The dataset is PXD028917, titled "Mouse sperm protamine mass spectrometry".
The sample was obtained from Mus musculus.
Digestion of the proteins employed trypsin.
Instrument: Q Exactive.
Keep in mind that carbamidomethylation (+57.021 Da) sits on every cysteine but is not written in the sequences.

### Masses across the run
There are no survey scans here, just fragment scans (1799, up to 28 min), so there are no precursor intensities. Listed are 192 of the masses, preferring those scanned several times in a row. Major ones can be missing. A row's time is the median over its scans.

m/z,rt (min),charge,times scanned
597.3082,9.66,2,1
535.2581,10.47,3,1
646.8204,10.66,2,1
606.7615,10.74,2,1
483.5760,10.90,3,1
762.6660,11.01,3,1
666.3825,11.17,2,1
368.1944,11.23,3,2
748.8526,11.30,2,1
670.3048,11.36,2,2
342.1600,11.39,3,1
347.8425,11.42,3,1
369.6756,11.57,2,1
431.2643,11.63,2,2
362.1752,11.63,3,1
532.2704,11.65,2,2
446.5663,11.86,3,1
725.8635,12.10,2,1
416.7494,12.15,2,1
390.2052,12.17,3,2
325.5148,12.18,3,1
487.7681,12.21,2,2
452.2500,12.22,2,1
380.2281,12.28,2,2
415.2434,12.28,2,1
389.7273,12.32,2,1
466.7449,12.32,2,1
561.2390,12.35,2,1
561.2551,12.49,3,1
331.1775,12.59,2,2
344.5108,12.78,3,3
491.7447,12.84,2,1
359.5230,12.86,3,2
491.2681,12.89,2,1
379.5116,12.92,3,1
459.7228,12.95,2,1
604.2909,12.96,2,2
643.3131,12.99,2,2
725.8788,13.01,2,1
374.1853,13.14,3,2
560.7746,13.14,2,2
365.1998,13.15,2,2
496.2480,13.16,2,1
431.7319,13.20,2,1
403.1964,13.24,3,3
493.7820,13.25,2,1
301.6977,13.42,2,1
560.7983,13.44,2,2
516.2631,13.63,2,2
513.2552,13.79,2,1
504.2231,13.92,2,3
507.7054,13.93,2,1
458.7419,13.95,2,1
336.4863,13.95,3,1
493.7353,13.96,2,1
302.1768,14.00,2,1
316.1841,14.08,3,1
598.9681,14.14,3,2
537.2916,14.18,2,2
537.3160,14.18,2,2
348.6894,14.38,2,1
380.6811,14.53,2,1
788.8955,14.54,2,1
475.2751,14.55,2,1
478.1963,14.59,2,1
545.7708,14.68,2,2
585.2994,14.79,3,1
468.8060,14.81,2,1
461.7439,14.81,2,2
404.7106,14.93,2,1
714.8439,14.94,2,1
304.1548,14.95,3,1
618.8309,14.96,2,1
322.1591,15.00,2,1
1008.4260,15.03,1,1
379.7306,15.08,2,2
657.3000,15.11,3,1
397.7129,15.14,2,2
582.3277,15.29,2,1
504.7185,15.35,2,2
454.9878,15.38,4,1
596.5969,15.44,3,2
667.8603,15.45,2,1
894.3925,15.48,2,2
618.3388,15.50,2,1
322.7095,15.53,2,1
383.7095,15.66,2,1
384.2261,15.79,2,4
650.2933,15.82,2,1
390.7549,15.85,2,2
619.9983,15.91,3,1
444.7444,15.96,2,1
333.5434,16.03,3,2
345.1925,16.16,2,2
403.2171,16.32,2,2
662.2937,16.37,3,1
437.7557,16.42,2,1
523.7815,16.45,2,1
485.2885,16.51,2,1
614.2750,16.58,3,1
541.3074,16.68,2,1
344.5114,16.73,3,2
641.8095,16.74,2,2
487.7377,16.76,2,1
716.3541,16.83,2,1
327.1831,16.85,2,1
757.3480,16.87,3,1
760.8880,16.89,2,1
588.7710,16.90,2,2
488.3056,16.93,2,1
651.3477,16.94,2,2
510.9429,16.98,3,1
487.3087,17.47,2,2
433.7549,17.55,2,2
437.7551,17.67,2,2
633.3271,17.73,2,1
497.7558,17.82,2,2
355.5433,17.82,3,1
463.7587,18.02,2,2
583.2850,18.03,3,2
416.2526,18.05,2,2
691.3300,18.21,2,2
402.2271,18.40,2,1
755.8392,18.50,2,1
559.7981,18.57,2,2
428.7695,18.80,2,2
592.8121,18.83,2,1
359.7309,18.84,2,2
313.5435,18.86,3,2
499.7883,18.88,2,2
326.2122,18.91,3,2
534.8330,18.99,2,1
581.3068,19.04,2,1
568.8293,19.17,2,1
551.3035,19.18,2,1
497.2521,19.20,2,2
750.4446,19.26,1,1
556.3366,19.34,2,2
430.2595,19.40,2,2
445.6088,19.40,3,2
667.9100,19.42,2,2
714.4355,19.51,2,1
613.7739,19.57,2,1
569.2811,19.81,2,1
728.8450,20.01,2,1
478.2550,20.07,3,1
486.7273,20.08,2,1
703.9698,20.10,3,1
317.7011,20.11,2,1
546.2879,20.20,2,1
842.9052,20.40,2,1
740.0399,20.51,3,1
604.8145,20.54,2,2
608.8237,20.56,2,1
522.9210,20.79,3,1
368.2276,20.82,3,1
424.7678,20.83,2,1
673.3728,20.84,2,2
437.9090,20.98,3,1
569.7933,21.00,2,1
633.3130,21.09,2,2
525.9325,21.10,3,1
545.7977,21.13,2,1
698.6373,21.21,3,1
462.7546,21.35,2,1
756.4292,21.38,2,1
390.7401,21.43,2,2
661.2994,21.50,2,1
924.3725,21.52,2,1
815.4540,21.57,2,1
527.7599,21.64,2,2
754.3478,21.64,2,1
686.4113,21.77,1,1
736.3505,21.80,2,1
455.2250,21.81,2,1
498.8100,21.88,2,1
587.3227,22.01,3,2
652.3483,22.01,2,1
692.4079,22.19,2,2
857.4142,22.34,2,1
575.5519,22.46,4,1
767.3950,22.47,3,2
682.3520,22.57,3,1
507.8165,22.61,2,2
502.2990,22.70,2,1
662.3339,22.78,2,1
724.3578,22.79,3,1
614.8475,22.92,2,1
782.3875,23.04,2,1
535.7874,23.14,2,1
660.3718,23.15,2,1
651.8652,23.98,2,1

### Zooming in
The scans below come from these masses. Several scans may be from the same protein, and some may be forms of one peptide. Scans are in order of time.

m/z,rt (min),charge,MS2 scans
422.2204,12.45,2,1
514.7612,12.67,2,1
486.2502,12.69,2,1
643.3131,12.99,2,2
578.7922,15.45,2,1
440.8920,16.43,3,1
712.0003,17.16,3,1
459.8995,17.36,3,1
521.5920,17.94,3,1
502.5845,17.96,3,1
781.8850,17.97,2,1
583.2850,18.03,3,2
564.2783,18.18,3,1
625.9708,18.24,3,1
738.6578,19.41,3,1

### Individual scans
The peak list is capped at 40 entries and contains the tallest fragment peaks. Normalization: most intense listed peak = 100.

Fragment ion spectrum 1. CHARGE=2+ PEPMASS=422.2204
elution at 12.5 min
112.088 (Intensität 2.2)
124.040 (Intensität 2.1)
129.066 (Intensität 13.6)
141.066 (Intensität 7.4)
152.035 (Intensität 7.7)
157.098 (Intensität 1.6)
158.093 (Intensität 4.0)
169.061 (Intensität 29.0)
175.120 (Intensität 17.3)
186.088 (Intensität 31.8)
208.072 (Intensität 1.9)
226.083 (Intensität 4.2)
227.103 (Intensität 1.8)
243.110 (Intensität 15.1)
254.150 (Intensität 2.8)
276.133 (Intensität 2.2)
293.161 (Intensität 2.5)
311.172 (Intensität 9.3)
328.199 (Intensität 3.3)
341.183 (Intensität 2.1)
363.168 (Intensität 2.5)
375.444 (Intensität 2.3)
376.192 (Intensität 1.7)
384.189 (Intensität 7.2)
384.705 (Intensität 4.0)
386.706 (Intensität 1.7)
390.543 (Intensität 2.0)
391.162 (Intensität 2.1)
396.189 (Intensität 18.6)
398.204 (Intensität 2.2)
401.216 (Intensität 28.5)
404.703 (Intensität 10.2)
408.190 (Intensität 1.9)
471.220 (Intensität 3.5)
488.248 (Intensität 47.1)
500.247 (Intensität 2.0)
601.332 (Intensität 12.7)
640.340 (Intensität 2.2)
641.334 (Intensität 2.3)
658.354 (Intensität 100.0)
Assignments: y1 (175.120); y3 (401.216); y4 (488.248); y5 (601.332); y6 (658.354); b2 (186.088); b3 (243.110); y3-17 (384.189); y4-17 (471.220); y6-18 (640.340); y7-18(2+) (384.705); b2-17 (169.061); b3-17 (226.083); a2 (158.093); int. PE (227.103); immonium R-17 (112.088)
Proposed sequence: GQGLSPER
Certainty: 99%
From: Protamine-2 (Prm2, P07978)

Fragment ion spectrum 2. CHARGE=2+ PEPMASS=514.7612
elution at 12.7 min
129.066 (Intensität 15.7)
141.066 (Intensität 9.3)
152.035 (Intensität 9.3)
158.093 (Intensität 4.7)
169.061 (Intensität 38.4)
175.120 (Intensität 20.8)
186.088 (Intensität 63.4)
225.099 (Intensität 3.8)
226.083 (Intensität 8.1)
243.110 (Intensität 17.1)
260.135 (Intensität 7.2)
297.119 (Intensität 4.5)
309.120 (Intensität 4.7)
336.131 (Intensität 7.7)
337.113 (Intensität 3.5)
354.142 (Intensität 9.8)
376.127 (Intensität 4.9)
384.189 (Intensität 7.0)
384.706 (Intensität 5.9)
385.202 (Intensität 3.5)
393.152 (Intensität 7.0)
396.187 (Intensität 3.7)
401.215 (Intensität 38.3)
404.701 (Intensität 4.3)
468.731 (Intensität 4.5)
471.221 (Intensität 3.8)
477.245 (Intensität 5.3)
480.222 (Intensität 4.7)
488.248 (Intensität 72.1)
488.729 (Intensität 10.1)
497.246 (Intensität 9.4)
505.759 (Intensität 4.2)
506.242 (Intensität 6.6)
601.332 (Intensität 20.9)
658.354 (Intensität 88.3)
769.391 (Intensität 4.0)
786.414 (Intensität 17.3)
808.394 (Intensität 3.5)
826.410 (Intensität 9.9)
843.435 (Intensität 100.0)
Relative to scan 1, the neutral mass is about 185.08 Da heavier. Shared peaks include that scan's b2, b3, y1, y3, y4, y5 and y6.
Assignments: y1 (175.120); y3 (401.215); y4 (488.248); y5 (601.332); y6 (658.354); y7 (786.414); y8 (843.435); b2 (186.088); b3 (243.110); y3-17 (384.189); y4-17 (471.221); y7-17 (769.391); y7-18(2+) (384.706); y8-17 (826.410); y9-18(2+) (477.245); b2-17 (169.061); b3-18 (225.099); b3-17 (226.083); b4-17 (354.142); a2 (158.093); precursor-18(2+) (505.759)
Proposed sequence: GQGQGLSPER
Certainty: 99%
From: Protamine-2 (Prm2, P07978)

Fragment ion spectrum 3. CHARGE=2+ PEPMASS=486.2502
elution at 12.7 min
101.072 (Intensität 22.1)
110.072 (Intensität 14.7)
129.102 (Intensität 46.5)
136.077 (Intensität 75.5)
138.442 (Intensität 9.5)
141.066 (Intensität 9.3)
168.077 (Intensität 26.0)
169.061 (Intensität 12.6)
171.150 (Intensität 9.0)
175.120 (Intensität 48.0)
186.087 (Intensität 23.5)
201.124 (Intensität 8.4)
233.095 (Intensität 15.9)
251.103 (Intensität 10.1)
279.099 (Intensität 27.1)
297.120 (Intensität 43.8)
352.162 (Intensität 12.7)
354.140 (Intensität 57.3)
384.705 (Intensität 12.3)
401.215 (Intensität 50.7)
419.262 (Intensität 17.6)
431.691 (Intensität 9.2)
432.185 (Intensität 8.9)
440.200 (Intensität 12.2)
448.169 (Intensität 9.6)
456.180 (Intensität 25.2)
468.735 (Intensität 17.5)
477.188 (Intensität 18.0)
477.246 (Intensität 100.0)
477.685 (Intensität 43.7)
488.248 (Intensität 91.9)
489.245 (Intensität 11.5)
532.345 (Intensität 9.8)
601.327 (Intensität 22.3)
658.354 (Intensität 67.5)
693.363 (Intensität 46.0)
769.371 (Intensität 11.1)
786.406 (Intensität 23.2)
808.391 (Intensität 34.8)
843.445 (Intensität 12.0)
Against scan 2, the neutral mass is about 57.02 Da lighter. Shared peaks include scan 2's y1, y3, y4, y5, y6 and y7. Shifted by that mass: that scan's b3 to 186.087 (b2 here).
Assignments: y1 (175.120); y3 (401.215); y4 (488.248); y5 (601.327); y6 (658.354); y7 (786.406); b2 (186.087); y7-18(2+) (384.705); b2-18 (168.077); b2-17 (169.061); b3-17 (297.120); b4-17 (354.140); a1 (101.072); precursor-18(2+) (477.246); int. LS (201.124)
Proposed sequence: QGQGLSPER
Certainty: 99%
From: Protamine-2 (Prm2, P07978)

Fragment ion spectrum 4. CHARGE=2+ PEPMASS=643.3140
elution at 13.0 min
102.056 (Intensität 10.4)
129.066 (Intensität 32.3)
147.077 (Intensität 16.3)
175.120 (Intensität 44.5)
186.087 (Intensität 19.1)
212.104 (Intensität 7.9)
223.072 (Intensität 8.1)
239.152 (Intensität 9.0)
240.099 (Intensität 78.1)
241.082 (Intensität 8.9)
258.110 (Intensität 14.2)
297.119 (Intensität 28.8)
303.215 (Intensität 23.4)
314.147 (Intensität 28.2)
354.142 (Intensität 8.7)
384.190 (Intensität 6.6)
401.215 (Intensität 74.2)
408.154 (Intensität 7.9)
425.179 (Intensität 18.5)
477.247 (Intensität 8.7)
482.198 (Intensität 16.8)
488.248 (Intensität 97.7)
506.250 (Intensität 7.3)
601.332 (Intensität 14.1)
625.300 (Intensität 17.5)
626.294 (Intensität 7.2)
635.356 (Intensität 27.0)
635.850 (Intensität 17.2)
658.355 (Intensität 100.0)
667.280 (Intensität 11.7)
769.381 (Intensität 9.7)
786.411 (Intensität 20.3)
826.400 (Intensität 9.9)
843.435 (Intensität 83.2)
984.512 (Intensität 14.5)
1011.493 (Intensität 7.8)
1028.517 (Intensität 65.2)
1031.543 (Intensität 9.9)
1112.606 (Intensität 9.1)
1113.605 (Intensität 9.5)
Compared with scan 2, this peptide measures about 257.11 Da heavier. Recurring here: scan 2's y1, y3, y4, y5, y6, y7 and y8.
Assignments: y1 (175.120); y3 (401.215); y4 (488.248); y5 (601.332); y6 (658.355); y7 (786.411); y8 (843.435); y10 (1028.517); b2 (258.110); y3-17 (384.190); y7-17 (769.381); y9-18(2+) (477.247); y10-17 (1011.493); y10-17(2+) (506.250); b2-18 (240.099); b2-17 (241.082); b3-18 (297.119); b4-18 (425.179); b5-18 (482.198); b7-18 (667.280); a1 (102.056); int. QG (186.087); int. QGQ (314.147)
Proposed sequence: EQGQGQGLSPER
Certainty: 99%
From: Protamine-2 (Prm2, P07978)

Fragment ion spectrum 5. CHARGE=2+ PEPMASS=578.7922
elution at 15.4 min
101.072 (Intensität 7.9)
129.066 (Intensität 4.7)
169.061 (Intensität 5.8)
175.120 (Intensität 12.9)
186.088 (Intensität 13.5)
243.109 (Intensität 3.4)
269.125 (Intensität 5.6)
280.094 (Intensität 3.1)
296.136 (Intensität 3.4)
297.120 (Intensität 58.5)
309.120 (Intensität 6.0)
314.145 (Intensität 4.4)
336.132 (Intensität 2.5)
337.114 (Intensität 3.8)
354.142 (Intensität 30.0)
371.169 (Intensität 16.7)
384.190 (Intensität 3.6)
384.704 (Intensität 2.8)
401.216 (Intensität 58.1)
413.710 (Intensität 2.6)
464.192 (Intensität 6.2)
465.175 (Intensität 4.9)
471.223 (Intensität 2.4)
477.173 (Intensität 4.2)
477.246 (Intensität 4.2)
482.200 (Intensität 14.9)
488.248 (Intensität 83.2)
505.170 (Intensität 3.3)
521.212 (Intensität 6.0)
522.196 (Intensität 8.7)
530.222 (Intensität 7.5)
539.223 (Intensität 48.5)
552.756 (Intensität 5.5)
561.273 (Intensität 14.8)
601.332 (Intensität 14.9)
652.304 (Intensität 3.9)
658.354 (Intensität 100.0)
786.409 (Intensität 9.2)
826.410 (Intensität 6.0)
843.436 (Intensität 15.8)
Compared with scan 2, the neutral mass is about 128.06 Da heavier. Shared peaks include that scan's y1, y3, y4, y5, y6, y7 and y8. Shifted by that mass: scan 2's b2 to 314.145 (b3 here), b3 to 371.169 (b4 here).
Assignments: y1 (175.120); y3 (401.216); y4 (488.248); y5 (601.332); y6 (658.354); y7 (786.409); y8 (843.436); b2 (186.088); b3 (314.145); b4 (371.169); y3-17 (384.190); y4-17 (471.223); y7-18(2+) (384.704); y8-17 (826.410); y8-17(2+) (413.710); y9-18(2+) (477.246); b2-17 (169.061); b3-18 (296.136); b3-17 (297.120); b4-17 (354.142); b5-17 (482.200); b6-17 (539.223); b7-17 (652.304); a1 (101.072); int. GQG (243.109)
Proposed sequence: QGQGQGLSPER
Certainty: 99%
From: Protamine-2 (Prm2, P07978)

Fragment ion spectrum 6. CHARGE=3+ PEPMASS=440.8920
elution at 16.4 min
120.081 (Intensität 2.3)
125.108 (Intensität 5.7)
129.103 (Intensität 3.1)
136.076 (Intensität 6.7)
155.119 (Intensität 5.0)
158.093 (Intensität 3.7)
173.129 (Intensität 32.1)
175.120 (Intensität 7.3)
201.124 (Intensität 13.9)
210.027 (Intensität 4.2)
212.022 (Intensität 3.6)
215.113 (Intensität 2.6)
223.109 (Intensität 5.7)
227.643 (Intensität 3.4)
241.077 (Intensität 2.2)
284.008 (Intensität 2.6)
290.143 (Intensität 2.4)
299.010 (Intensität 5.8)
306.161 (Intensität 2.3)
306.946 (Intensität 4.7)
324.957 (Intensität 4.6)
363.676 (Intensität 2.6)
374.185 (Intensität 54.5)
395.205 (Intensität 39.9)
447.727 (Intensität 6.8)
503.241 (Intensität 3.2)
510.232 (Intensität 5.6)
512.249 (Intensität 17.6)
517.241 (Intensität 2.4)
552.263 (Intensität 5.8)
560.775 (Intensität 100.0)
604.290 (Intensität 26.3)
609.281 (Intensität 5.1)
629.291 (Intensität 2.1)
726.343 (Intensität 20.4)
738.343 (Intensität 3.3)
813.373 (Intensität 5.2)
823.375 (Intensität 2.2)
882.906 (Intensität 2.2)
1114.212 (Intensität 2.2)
Assignments: y1 (175.120); y3 (395.205); y4 (510.232); y6 (738.343); y7(2+) (447.727); y8(2+) (512.249); y9(2+) (560.775); y9(3+) (374.185); y10(2+) (604.290); b2 (201.124); y1-17 (158.093); y2-17 (215.113); y8-18(2+) (503.241); y9-17(2+) (552.263); a2 (173.129); int. PERVED (726.343); immonium Y (136.076)
Proposed sequence: LSPERVEDYGR
Certainty: 99%
From: Protamine-2 (Prm2, P07978)

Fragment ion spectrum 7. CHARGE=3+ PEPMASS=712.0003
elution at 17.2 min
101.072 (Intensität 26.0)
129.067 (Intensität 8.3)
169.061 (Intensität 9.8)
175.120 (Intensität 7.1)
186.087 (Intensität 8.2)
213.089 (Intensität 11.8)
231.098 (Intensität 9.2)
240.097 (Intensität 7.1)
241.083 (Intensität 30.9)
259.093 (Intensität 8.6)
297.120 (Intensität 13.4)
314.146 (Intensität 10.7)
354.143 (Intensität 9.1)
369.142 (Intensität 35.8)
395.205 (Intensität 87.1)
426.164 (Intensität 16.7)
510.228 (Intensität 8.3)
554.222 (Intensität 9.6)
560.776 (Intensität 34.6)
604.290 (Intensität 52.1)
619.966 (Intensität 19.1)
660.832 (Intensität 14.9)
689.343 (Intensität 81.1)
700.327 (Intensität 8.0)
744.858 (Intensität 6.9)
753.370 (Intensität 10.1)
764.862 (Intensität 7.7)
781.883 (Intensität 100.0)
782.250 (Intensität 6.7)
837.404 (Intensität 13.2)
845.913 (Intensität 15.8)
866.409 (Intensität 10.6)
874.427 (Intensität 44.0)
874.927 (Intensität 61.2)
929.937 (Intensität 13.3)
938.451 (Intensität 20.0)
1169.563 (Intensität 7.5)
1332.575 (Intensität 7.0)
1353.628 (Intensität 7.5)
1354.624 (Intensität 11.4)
Compared with scan 6, the neutral mass is about 813.32 Da heavier. Recurring here: scan 6's y1, y3, y4, y9(2+) and y10(2+).
Assignments: y1 (175.120); y3 (395.205); y4 (510.228); y9(2+) (560.776); y10(2+) (604.290); y11(2+) (660.832); y12(2+) (689.343); y13(2+) (753.370); y14(2+) (781.883); y15(2+) (845.913); y16(2+) (874.427); y17(2+) (938.451); b2 (259.093); y13-17(2+) (744.858); y15-17(2+) (837.404); y17-17(2+) (929.937); b2-18 (241.083); b3-18 (369.142); b4-18 (426.164); b5-18 (554.222); a2 (231.098); int. QG (186.087); int. QGQ (314.146); immonium Q (101.072); y16(2+) iso1 (874.927)
Proposed sequence: EEQGQGQGLSPERVEDYGR
Certainty: 99%
From: Protamine-2 (Prm2, P07978)

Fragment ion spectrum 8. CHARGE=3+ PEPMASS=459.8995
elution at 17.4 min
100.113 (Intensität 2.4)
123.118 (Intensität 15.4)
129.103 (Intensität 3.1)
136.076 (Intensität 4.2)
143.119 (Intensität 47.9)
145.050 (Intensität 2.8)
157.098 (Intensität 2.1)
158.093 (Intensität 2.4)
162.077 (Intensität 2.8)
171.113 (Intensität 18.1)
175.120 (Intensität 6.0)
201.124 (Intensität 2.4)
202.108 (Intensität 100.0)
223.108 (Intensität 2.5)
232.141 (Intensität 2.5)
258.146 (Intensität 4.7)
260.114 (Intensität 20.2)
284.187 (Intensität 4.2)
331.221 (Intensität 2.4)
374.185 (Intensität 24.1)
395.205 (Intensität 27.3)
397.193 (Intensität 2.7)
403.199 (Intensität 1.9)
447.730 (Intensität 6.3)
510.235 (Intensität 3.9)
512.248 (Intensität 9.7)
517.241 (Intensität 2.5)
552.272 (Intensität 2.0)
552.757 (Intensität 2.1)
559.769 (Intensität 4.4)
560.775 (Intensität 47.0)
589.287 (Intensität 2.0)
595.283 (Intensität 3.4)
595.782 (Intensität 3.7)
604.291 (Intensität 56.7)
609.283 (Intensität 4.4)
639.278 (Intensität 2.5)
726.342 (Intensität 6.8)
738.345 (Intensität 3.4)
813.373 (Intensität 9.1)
Relative to scan 6, this peptide measures about 57.02 Da heavier. The peaks in common include that scan's y3, y4, y6, y7(2+), y8(2+), y9(2+), y9(3+) and y10(2+). Shifted by that mass: scan 6's b2 to 258.146 (b3 here).
Assignments: y1 (175.120); y2 (232.141); y3 (395.205); y4 (510.235); y5 (639.278); y6 (738.345); y7(2+) (447.730); y8(2+) (512.248); y9(2+) (560.775); y9(3+) (374.185); y10(2+) (604.291); y10(3+) (403.199); b2 (171.113); b3 (258.146); y1-17 (158.093); y10-18(2+) (595.283); y10-17(2+) (595.782); a2 (143.119); int. LS (201.124); int. PERVED (726.342); immonium Y (136.076)
Proposed sequence: GLSPERVEDYGR
Certainty: 99%
From: Protamine-2 (Prm2, P07978)

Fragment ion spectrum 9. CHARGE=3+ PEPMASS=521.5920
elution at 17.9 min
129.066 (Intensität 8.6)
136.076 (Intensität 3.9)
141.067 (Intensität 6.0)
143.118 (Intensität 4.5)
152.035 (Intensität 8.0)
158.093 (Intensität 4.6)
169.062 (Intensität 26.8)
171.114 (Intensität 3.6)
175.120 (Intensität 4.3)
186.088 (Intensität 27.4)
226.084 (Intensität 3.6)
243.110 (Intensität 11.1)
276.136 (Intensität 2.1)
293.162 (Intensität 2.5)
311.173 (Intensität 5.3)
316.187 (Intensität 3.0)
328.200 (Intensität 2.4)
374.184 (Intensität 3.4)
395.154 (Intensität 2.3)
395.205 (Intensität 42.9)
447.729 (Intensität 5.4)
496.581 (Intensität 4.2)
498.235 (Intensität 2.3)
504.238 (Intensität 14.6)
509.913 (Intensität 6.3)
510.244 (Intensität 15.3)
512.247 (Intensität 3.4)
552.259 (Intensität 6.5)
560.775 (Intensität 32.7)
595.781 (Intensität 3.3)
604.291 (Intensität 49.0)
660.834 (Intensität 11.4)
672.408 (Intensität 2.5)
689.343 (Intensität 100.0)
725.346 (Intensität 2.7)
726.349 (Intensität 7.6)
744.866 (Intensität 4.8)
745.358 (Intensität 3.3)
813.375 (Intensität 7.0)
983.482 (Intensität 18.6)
Relative to scan 8, this peptide measures about 185.08 Da heavier. Recurring here: scan 8's y1, y3, y7(2+), y8(2+), y9(2+) and y10(2+).
Assignments: y1 (175.120); y3 (395.205); y7(2+) (447.729); y8(2+) (512.247); y9(2+) (560.775); y10(2+) (604.291); y11(2+) (660.834); y12(2+) (689.343); b2 (186.088); b3 (243.110); y9-17(2+) (552.259); y10-17(2+) (595.781); y13-17(2+) (744.866); b2-17 (169.062); b3-17 (226.084); a2 (158.093); int. GL-28 (143.118); int. GL (171.114); int. PERVED (726.349); immonium Y (136.076)
Proposed sequence: GQGLSPERVEDYGR
Certainty: 99%
From: Protamine-2 (Prm2, P07978)

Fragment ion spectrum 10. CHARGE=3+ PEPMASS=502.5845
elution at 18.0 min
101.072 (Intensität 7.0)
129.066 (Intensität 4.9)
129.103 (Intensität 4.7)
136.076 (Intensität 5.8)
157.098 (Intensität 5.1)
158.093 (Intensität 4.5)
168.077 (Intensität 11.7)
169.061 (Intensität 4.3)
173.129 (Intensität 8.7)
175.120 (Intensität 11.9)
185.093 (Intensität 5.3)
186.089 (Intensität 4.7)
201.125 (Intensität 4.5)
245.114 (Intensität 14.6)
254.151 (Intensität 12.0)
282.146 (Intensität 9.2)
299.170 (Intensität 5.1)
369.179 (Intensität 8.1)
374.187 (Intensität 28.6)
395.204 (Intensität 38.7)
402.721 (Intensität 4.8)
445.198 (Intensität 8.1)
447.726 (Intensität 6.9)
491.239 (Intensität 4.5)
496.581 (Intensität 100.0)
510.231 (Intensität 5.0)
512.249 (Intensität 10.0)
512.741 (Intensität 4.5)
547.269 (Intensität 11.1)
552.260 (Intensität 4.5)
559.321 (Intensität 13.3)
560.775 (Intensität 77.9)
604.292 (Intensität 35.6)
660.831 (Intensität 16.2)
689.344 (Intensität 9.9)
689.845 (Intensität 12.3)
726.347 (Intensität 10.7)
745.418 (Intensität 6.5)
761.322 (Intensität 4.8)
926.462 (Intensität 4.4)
Compared with scan 9, the neutral mass is about 57.02 Da lighter. Shared peaks include scan 9's y1, y3, y7(2+), y8(2+), y9(2+), y10(2+), y11(2+) and y12(2+). Shifted by that mass: that scan's b3 to 186.089 (b2 here).
Assignments: y1 (175.120); y3 (395.204); y4 (510.231); y7(2+) (447.726); y8(2+) (512.249); y9(2+) (560.775); y10(2+) (604.292); y11(2+) (660.831); y12(2+) (689.344); b2 (186.089); b3 (299.170); y9-17(2+) (552.260); b2-18 (168.077); b2-17 (169.061); b3-17 (282.146); b4-17 (369.179); b10-18(2+) (547.269); a1 (101.072); a2 (158.093); precursor-18(3+) (496.581); int. SP-28 (157.098); int. LS-28 (173.129); int. SP (185.093); int. LS (201.125); int. PERVED (726.347); immonium Y (136.076); y12(2+) iso1 (689.845)
Proposed sequence: QGLSPERVEDYGR
Certainty: 99%
From: Protamine-2 (Prm2, P07978)

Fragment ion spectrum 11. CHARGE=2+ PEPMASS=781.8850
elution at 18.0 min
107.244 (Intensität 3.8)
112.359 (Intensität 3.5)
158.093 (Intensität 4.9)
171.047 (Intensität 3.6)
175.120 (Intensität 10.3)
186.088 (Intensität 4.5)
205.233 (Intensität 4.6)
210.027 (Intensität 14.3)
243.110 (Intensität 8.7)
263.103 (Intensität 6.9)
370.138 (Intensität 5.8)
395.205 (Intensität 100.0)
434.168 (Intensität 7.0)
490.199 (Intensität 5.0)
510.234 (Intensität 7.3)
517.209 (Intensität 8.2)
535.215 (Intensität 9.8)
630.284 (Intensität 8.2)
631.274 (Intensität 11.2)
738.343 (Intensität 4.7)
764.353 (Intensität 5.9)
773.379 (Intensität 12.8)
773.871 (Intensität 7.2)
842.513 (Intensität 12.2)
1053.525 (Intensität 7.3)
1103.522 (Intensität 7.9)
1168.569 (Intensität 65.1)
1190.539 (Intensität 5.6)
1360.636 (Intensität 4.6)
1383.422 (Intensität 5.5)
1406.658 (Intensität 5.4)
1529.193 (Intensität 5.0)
Same neutral mass as scan 9, in a different charge state and at about the same time. Shared peaks include that scan's b2, b3, y1 and y3.
Assignments: y1 (175.120); y3 (395.205); y4 (510.234); y6 (738.343); b2 (186.088); b3 (243.110); b11 (1168.569); y9-17 (1103.522); y10-17 (1190.539); a2 (158.093); precursor-17(2+) (773.379)
Proposed sequence: GQGLSPERVEDYGR
Certainty: 90%
From: Protamine-2 (Prm2, P07978)

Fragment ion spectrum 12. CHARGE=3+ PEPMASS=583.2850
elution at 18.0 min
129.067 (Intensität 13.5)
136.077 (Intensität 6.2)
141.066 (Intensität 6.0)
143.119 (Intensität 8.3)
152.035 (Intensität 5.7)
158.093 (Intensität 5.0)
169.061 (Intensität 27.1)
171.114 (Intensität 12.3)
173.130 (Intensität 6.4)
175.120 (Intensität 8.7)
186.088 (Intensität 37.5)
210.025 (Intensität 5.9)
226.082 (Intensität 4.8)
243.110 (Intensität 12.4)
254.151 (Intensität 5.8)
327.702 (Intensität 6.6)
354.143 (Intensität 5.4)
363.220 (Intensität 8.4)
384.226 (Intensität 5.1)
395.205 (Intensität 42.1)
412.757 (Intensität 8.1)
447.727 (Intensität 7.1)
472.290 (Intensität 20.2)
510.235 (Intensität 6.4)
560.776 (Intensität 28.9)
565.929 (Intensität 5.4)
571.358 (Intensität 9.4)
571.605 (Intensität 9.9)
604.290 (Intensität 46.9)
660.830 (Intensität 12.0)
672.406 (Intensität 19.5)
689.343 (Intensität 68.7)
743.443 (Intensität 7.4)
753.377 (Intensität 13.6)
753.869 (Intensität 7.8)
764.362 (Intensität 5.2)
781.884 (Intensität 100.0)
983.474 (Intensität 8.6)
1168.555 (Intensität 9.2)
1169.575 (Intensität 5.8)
Against scan 11, this peptide measures about 185.08 Da heavier. The peaks in common include that scan's b2, b3, y1, y3 and y4.
Assignments: y1 (175.120); y3 (395.205); y4 (510.235); y7(2+) (447.727); y9(2+) (560.776); y10(2+) (604.290); y11(2+) (660.830); y12(2+) (689.343); y13(2+) (753.377); y14(2+) (781.884); b2 (186.088); b3 (243.110); b2-17 (169.061); b3-17 (226.082); b4-17 (354.143); a2 (158.093); int. GL-28 (143.119); int. GL (171.114); immonium Y (136.077)
Proposed sequence: GQGQGLSPERVEDYGR
Certainty: 99%
From: Protamine-2 (Prm2, P07978)

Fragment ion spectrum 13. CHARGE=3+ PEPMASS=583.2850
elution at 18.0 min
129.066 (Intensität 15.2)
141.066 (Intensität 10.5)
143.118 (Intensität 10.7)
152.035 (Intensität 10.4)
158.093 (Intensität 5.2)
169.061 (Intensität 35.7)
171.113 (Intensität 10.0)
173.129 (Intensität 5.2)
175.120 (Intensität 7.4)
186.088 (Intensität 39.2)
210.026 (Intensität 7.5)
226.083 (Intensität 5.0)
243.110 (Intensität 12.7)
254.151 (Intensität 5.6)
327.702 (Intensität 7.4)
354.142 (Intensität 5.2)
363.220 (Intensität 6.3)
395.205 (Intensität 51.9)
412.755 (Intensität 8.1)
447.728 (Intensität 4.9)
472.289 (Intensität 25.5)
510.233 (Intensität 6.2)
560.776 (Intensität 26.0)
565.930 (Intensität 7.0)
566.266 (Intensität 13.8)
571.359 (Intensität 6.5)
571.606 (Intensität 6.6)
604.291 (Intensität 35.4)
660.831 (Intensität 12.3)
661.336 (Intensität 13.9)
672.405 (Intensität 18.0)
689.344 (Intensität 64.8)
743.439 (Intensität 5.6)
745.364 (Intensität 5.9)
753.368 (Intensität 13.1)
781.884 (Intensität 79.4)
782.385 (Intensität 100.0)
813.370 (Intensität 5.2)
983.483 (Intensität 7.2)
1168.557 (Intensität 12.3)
Same precursor as scan 12 and at about the same time. Shared peaks include scan 12's y4, y7(2+), y9(2+), y10(2+), y11(2+), y12(2+), y13(2+) and y14(2+).
Assignments: y1 (175.120); y3 (395.205); y4 (510.233); y7(2+) (447.728); y9(2+) (560.776); y10(2+) (604.291); y11(2+) (660.831); y12(2+) (689.344); y13(2+) (753.368); y14(2+) (781.884); b2 (186.088); b3 (243.110); b2-17 (169.061); b3-17 (226.083); b4-17 (354.142); a2 (158.093); int. GL-28 (143.118); int. GL (171.113); y11(2+) iso1 (661.336); y14(2+) iso1 (782.385)
Proposed sequence: GQGQGLSPERVEDYGR
Certainty: 99%
From: Protamine-2 (Prm2, P07978)

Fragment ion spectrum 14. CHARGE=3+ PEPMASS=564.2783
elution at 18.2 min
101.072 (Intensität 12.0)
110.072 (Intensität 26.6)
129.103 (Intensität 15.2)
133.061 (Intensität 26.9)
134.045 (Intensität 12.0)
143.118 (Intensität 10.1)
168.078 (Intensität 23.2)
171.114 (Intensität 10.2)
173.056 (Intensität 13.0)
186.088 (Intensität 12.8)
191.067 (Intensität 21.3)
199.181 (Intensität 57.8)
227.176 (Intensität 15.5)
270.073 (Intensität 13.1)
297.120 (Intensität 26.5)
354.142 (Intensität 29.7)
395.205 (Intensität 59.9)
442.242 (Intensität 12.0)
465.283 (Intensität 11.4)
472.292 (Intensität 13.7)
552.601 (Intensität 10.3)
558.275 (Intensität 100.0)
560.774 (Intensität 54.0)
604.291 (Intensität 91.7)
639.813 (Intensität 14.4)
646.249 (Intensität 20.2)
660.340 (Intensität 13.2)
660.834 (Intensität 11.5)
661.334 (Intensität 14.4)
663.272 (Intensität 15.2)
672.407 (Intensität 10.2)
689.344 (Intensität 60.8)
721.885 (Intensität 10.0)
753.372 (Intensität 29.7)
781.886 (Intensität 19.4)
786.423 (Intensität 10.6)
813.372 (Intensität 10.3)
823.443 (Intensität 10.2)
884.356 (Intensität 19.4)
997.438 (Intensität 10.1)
Compared with scan 12, the neutral mass is about 57.02 Da lighter. Recurring here: that scan's y3, y9(2+), y10(2+), y11(2+), y12(2+), y13(2+) and y14(2+). Shifted by that mass: scan 12's b3 to 186.088 (b2 here).
Assignments: y3 (395.205); y9(2+) (560.774); y10(2+) (604.291); y11(2+) (660.834); y12(2+) (689.344); y13(2+) (753.372); y14(2+) (781.886); b2 (186.088); b2-18 (168.078); b3-17 (297.120); b4-17 (354.142); b12-18(2+) (639.813); a1 (101.072); precursor-18(3+) (558.275); int. GL-28 (143.118); int. GL (171.114); y11(2+) iso1 (661.334)
Proposed sequence: QGQGLSPERVEDYGR
Certainty: 99%
From: Protamine-2 (Prm2, P07978)

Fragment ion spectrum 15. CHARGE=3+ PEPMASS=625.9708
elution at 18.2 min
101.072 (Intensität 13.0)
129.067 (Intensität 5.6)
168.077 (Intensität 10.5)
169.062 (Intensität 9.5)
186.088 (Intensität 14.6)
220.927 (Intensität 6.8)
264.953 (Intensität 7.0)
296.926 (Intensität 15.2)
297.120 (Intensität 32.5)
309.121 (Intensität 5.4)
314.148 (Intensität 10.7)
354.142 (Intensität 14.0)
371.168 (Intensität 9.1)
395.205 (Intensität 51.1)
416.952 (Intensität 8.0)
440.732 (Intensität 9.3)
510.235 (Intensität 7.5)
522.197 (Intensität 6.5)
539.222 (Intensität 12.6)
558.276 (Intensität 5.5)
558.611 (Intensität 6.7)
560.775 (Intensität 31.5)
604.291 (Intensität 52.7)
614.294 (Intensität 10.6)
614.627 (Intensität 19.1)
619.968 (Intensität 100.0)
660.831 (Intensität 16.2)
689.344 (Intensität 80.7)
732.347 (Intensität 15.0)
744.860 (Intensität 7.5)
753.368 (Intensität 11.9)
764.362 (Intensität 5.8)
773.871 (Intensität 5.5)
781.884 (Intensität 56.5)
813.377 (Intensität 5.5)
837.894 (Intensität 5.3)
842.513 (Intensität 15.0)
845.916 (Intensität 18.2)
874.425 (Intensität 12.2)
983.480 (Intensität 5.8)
Against scan 12, this peptide measures about 128.06 Da heavier. Shared peaks include that scan's y3, y4, y9(2+), y10(2+), y11(2+), y12(2+), y13(2+) and y14(2+). Moved by the same mass: scan 12's b2 to 314.148 (b3 here), b3 to 371.168 (b4 here).
Assignments: y3 (395.205); y4 (510.235); y9(2+) (560.775); y10(2+) (604.291); y11(2+) (660.831); y12(2+) (689.344); y13(2+) (753.368); y14(2+) (781.884); y15(2+) (845.916); y16(2+) (874.425); b2 (186.088); b3 (314.148); b4 (371.168); y13-17(2+) (744.860); b2-18 (168.077); b2-17 (169.062); b3-17 (297.120); b4-17 (354.142); b6-17 (539.222); b14-18(2+) (732.347); a1 (101.072); precursor-18(3+) (619.968)
Proposed sequence: QGQGQGLSPERVEDYGR
Certainty: 99%
From: Protamine-2 (Prm2, P07978)

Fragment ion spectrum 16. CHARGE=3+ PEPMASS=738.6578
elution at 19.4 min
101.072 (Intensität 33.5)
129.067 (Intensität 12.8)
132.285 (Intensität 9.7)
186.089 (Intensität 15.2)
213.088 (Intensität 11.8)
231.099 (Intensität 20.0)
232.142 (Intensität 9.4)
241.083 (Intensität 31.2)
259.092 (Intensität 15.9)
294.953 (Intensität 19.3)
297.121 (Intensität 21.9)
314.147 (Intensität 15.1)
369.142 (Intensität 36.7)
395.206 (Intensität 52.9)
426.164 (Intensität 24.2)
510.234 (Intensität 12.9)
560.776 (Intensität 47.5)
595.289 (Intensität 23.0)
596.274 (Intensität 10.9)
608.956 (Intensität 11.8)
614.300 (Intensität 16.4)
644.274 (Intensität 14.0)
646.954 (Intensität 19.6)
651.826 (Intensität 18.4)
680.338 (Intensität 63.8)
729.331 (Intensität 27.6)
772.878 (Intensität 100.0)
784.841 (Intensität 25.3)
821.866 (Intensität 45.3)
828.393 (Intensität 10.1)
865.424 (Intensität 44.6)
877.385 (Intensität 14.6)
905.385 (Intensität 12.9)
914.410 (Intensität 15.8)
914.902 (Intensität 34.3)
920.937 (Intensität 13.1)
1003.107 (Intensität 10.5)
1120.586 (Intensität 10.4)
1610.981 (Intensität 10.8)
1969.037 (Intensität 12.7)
Relative to scan 7, the neutral mass is about 79.97 Da heavier. The peaks in common include that scan's b2, y3, y4 and y9(2+). Shifted by that mass, divided by the ion's charge: scan 7's y10(2+) to 644.274, y12(2+) to 729.331, y14(2+) to 821.866, y16(2+) to 914.410.
Assignments: y2 (232.142); y3 (395.206); y4 (510.234); y9(2+) (560.776); y10(2+) (644.274); y12(2+) (729.331); y14(2+) (821.866); y16(2+) (914.410); b2 (259.092); y10-98(2+) (595.289); y11-98(2+) (651.826); y12-98(2+) (680.338); y13-17(2+) (784.841); y14-98(2+) (772.878); y15-17(2+) (877.385); y16-98(2+) (865.424); b2-18 (241.083); b3-18 (369.142); b4-18 (426.164); a2 (231.099); int. QG (186.089); int. QGQ (314.147); immonium Q (101.072)
Proposed sequence: EEQGQGQGLS(ph)PERVEDYGR
Certainty: 99%
From: Protamine-2 (Prm2, P07978)

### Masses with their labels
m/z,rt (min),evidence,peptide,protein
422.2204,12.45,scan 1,GQGLSPER,Prm2
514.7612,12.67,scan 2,GQGQGLSPER,Prm2
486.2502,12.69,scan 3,QGQGLSPER,Prm2
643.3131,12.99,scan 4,EQGQGQGLSPER,Prm2
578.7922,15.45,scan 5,QGQGQGLSPER,Prm2
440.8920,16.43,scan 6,LSPERVEDYGR,Prm2
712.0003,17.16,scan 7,EEQGQGQGLSPERVEDYGR,Prm2
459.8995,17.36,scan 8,GLSPERVEDYGR,Prm2
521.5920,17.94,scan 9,GQGLSPERVEDYGR,Prm2
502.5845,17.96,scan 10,QGLSPERVEDYGR,Prm2
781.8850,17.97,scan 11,GQGLSPERVEDYGR,Prm2
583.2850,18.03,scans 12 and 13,GQGQGLSPERVEDYGR,Prm2
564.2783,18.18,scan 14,QGQGLSPERVEDYGR,Prm2
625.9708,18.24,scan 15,QGQGQGLSPERVEDYGR,Prm2
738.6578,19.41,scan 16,EEQGQGQGLS(ph)PERVEDYGR,Prm2

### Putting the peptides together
- Scans 1, 2, 3, 4, 5, 6, 7, 8, 9, 10, 11, 12, 13, 14, 15 and 16: 13 peptides of Protamine-2 (Prm2, P07978). These scans cover residues 24-42 of its 107 residues.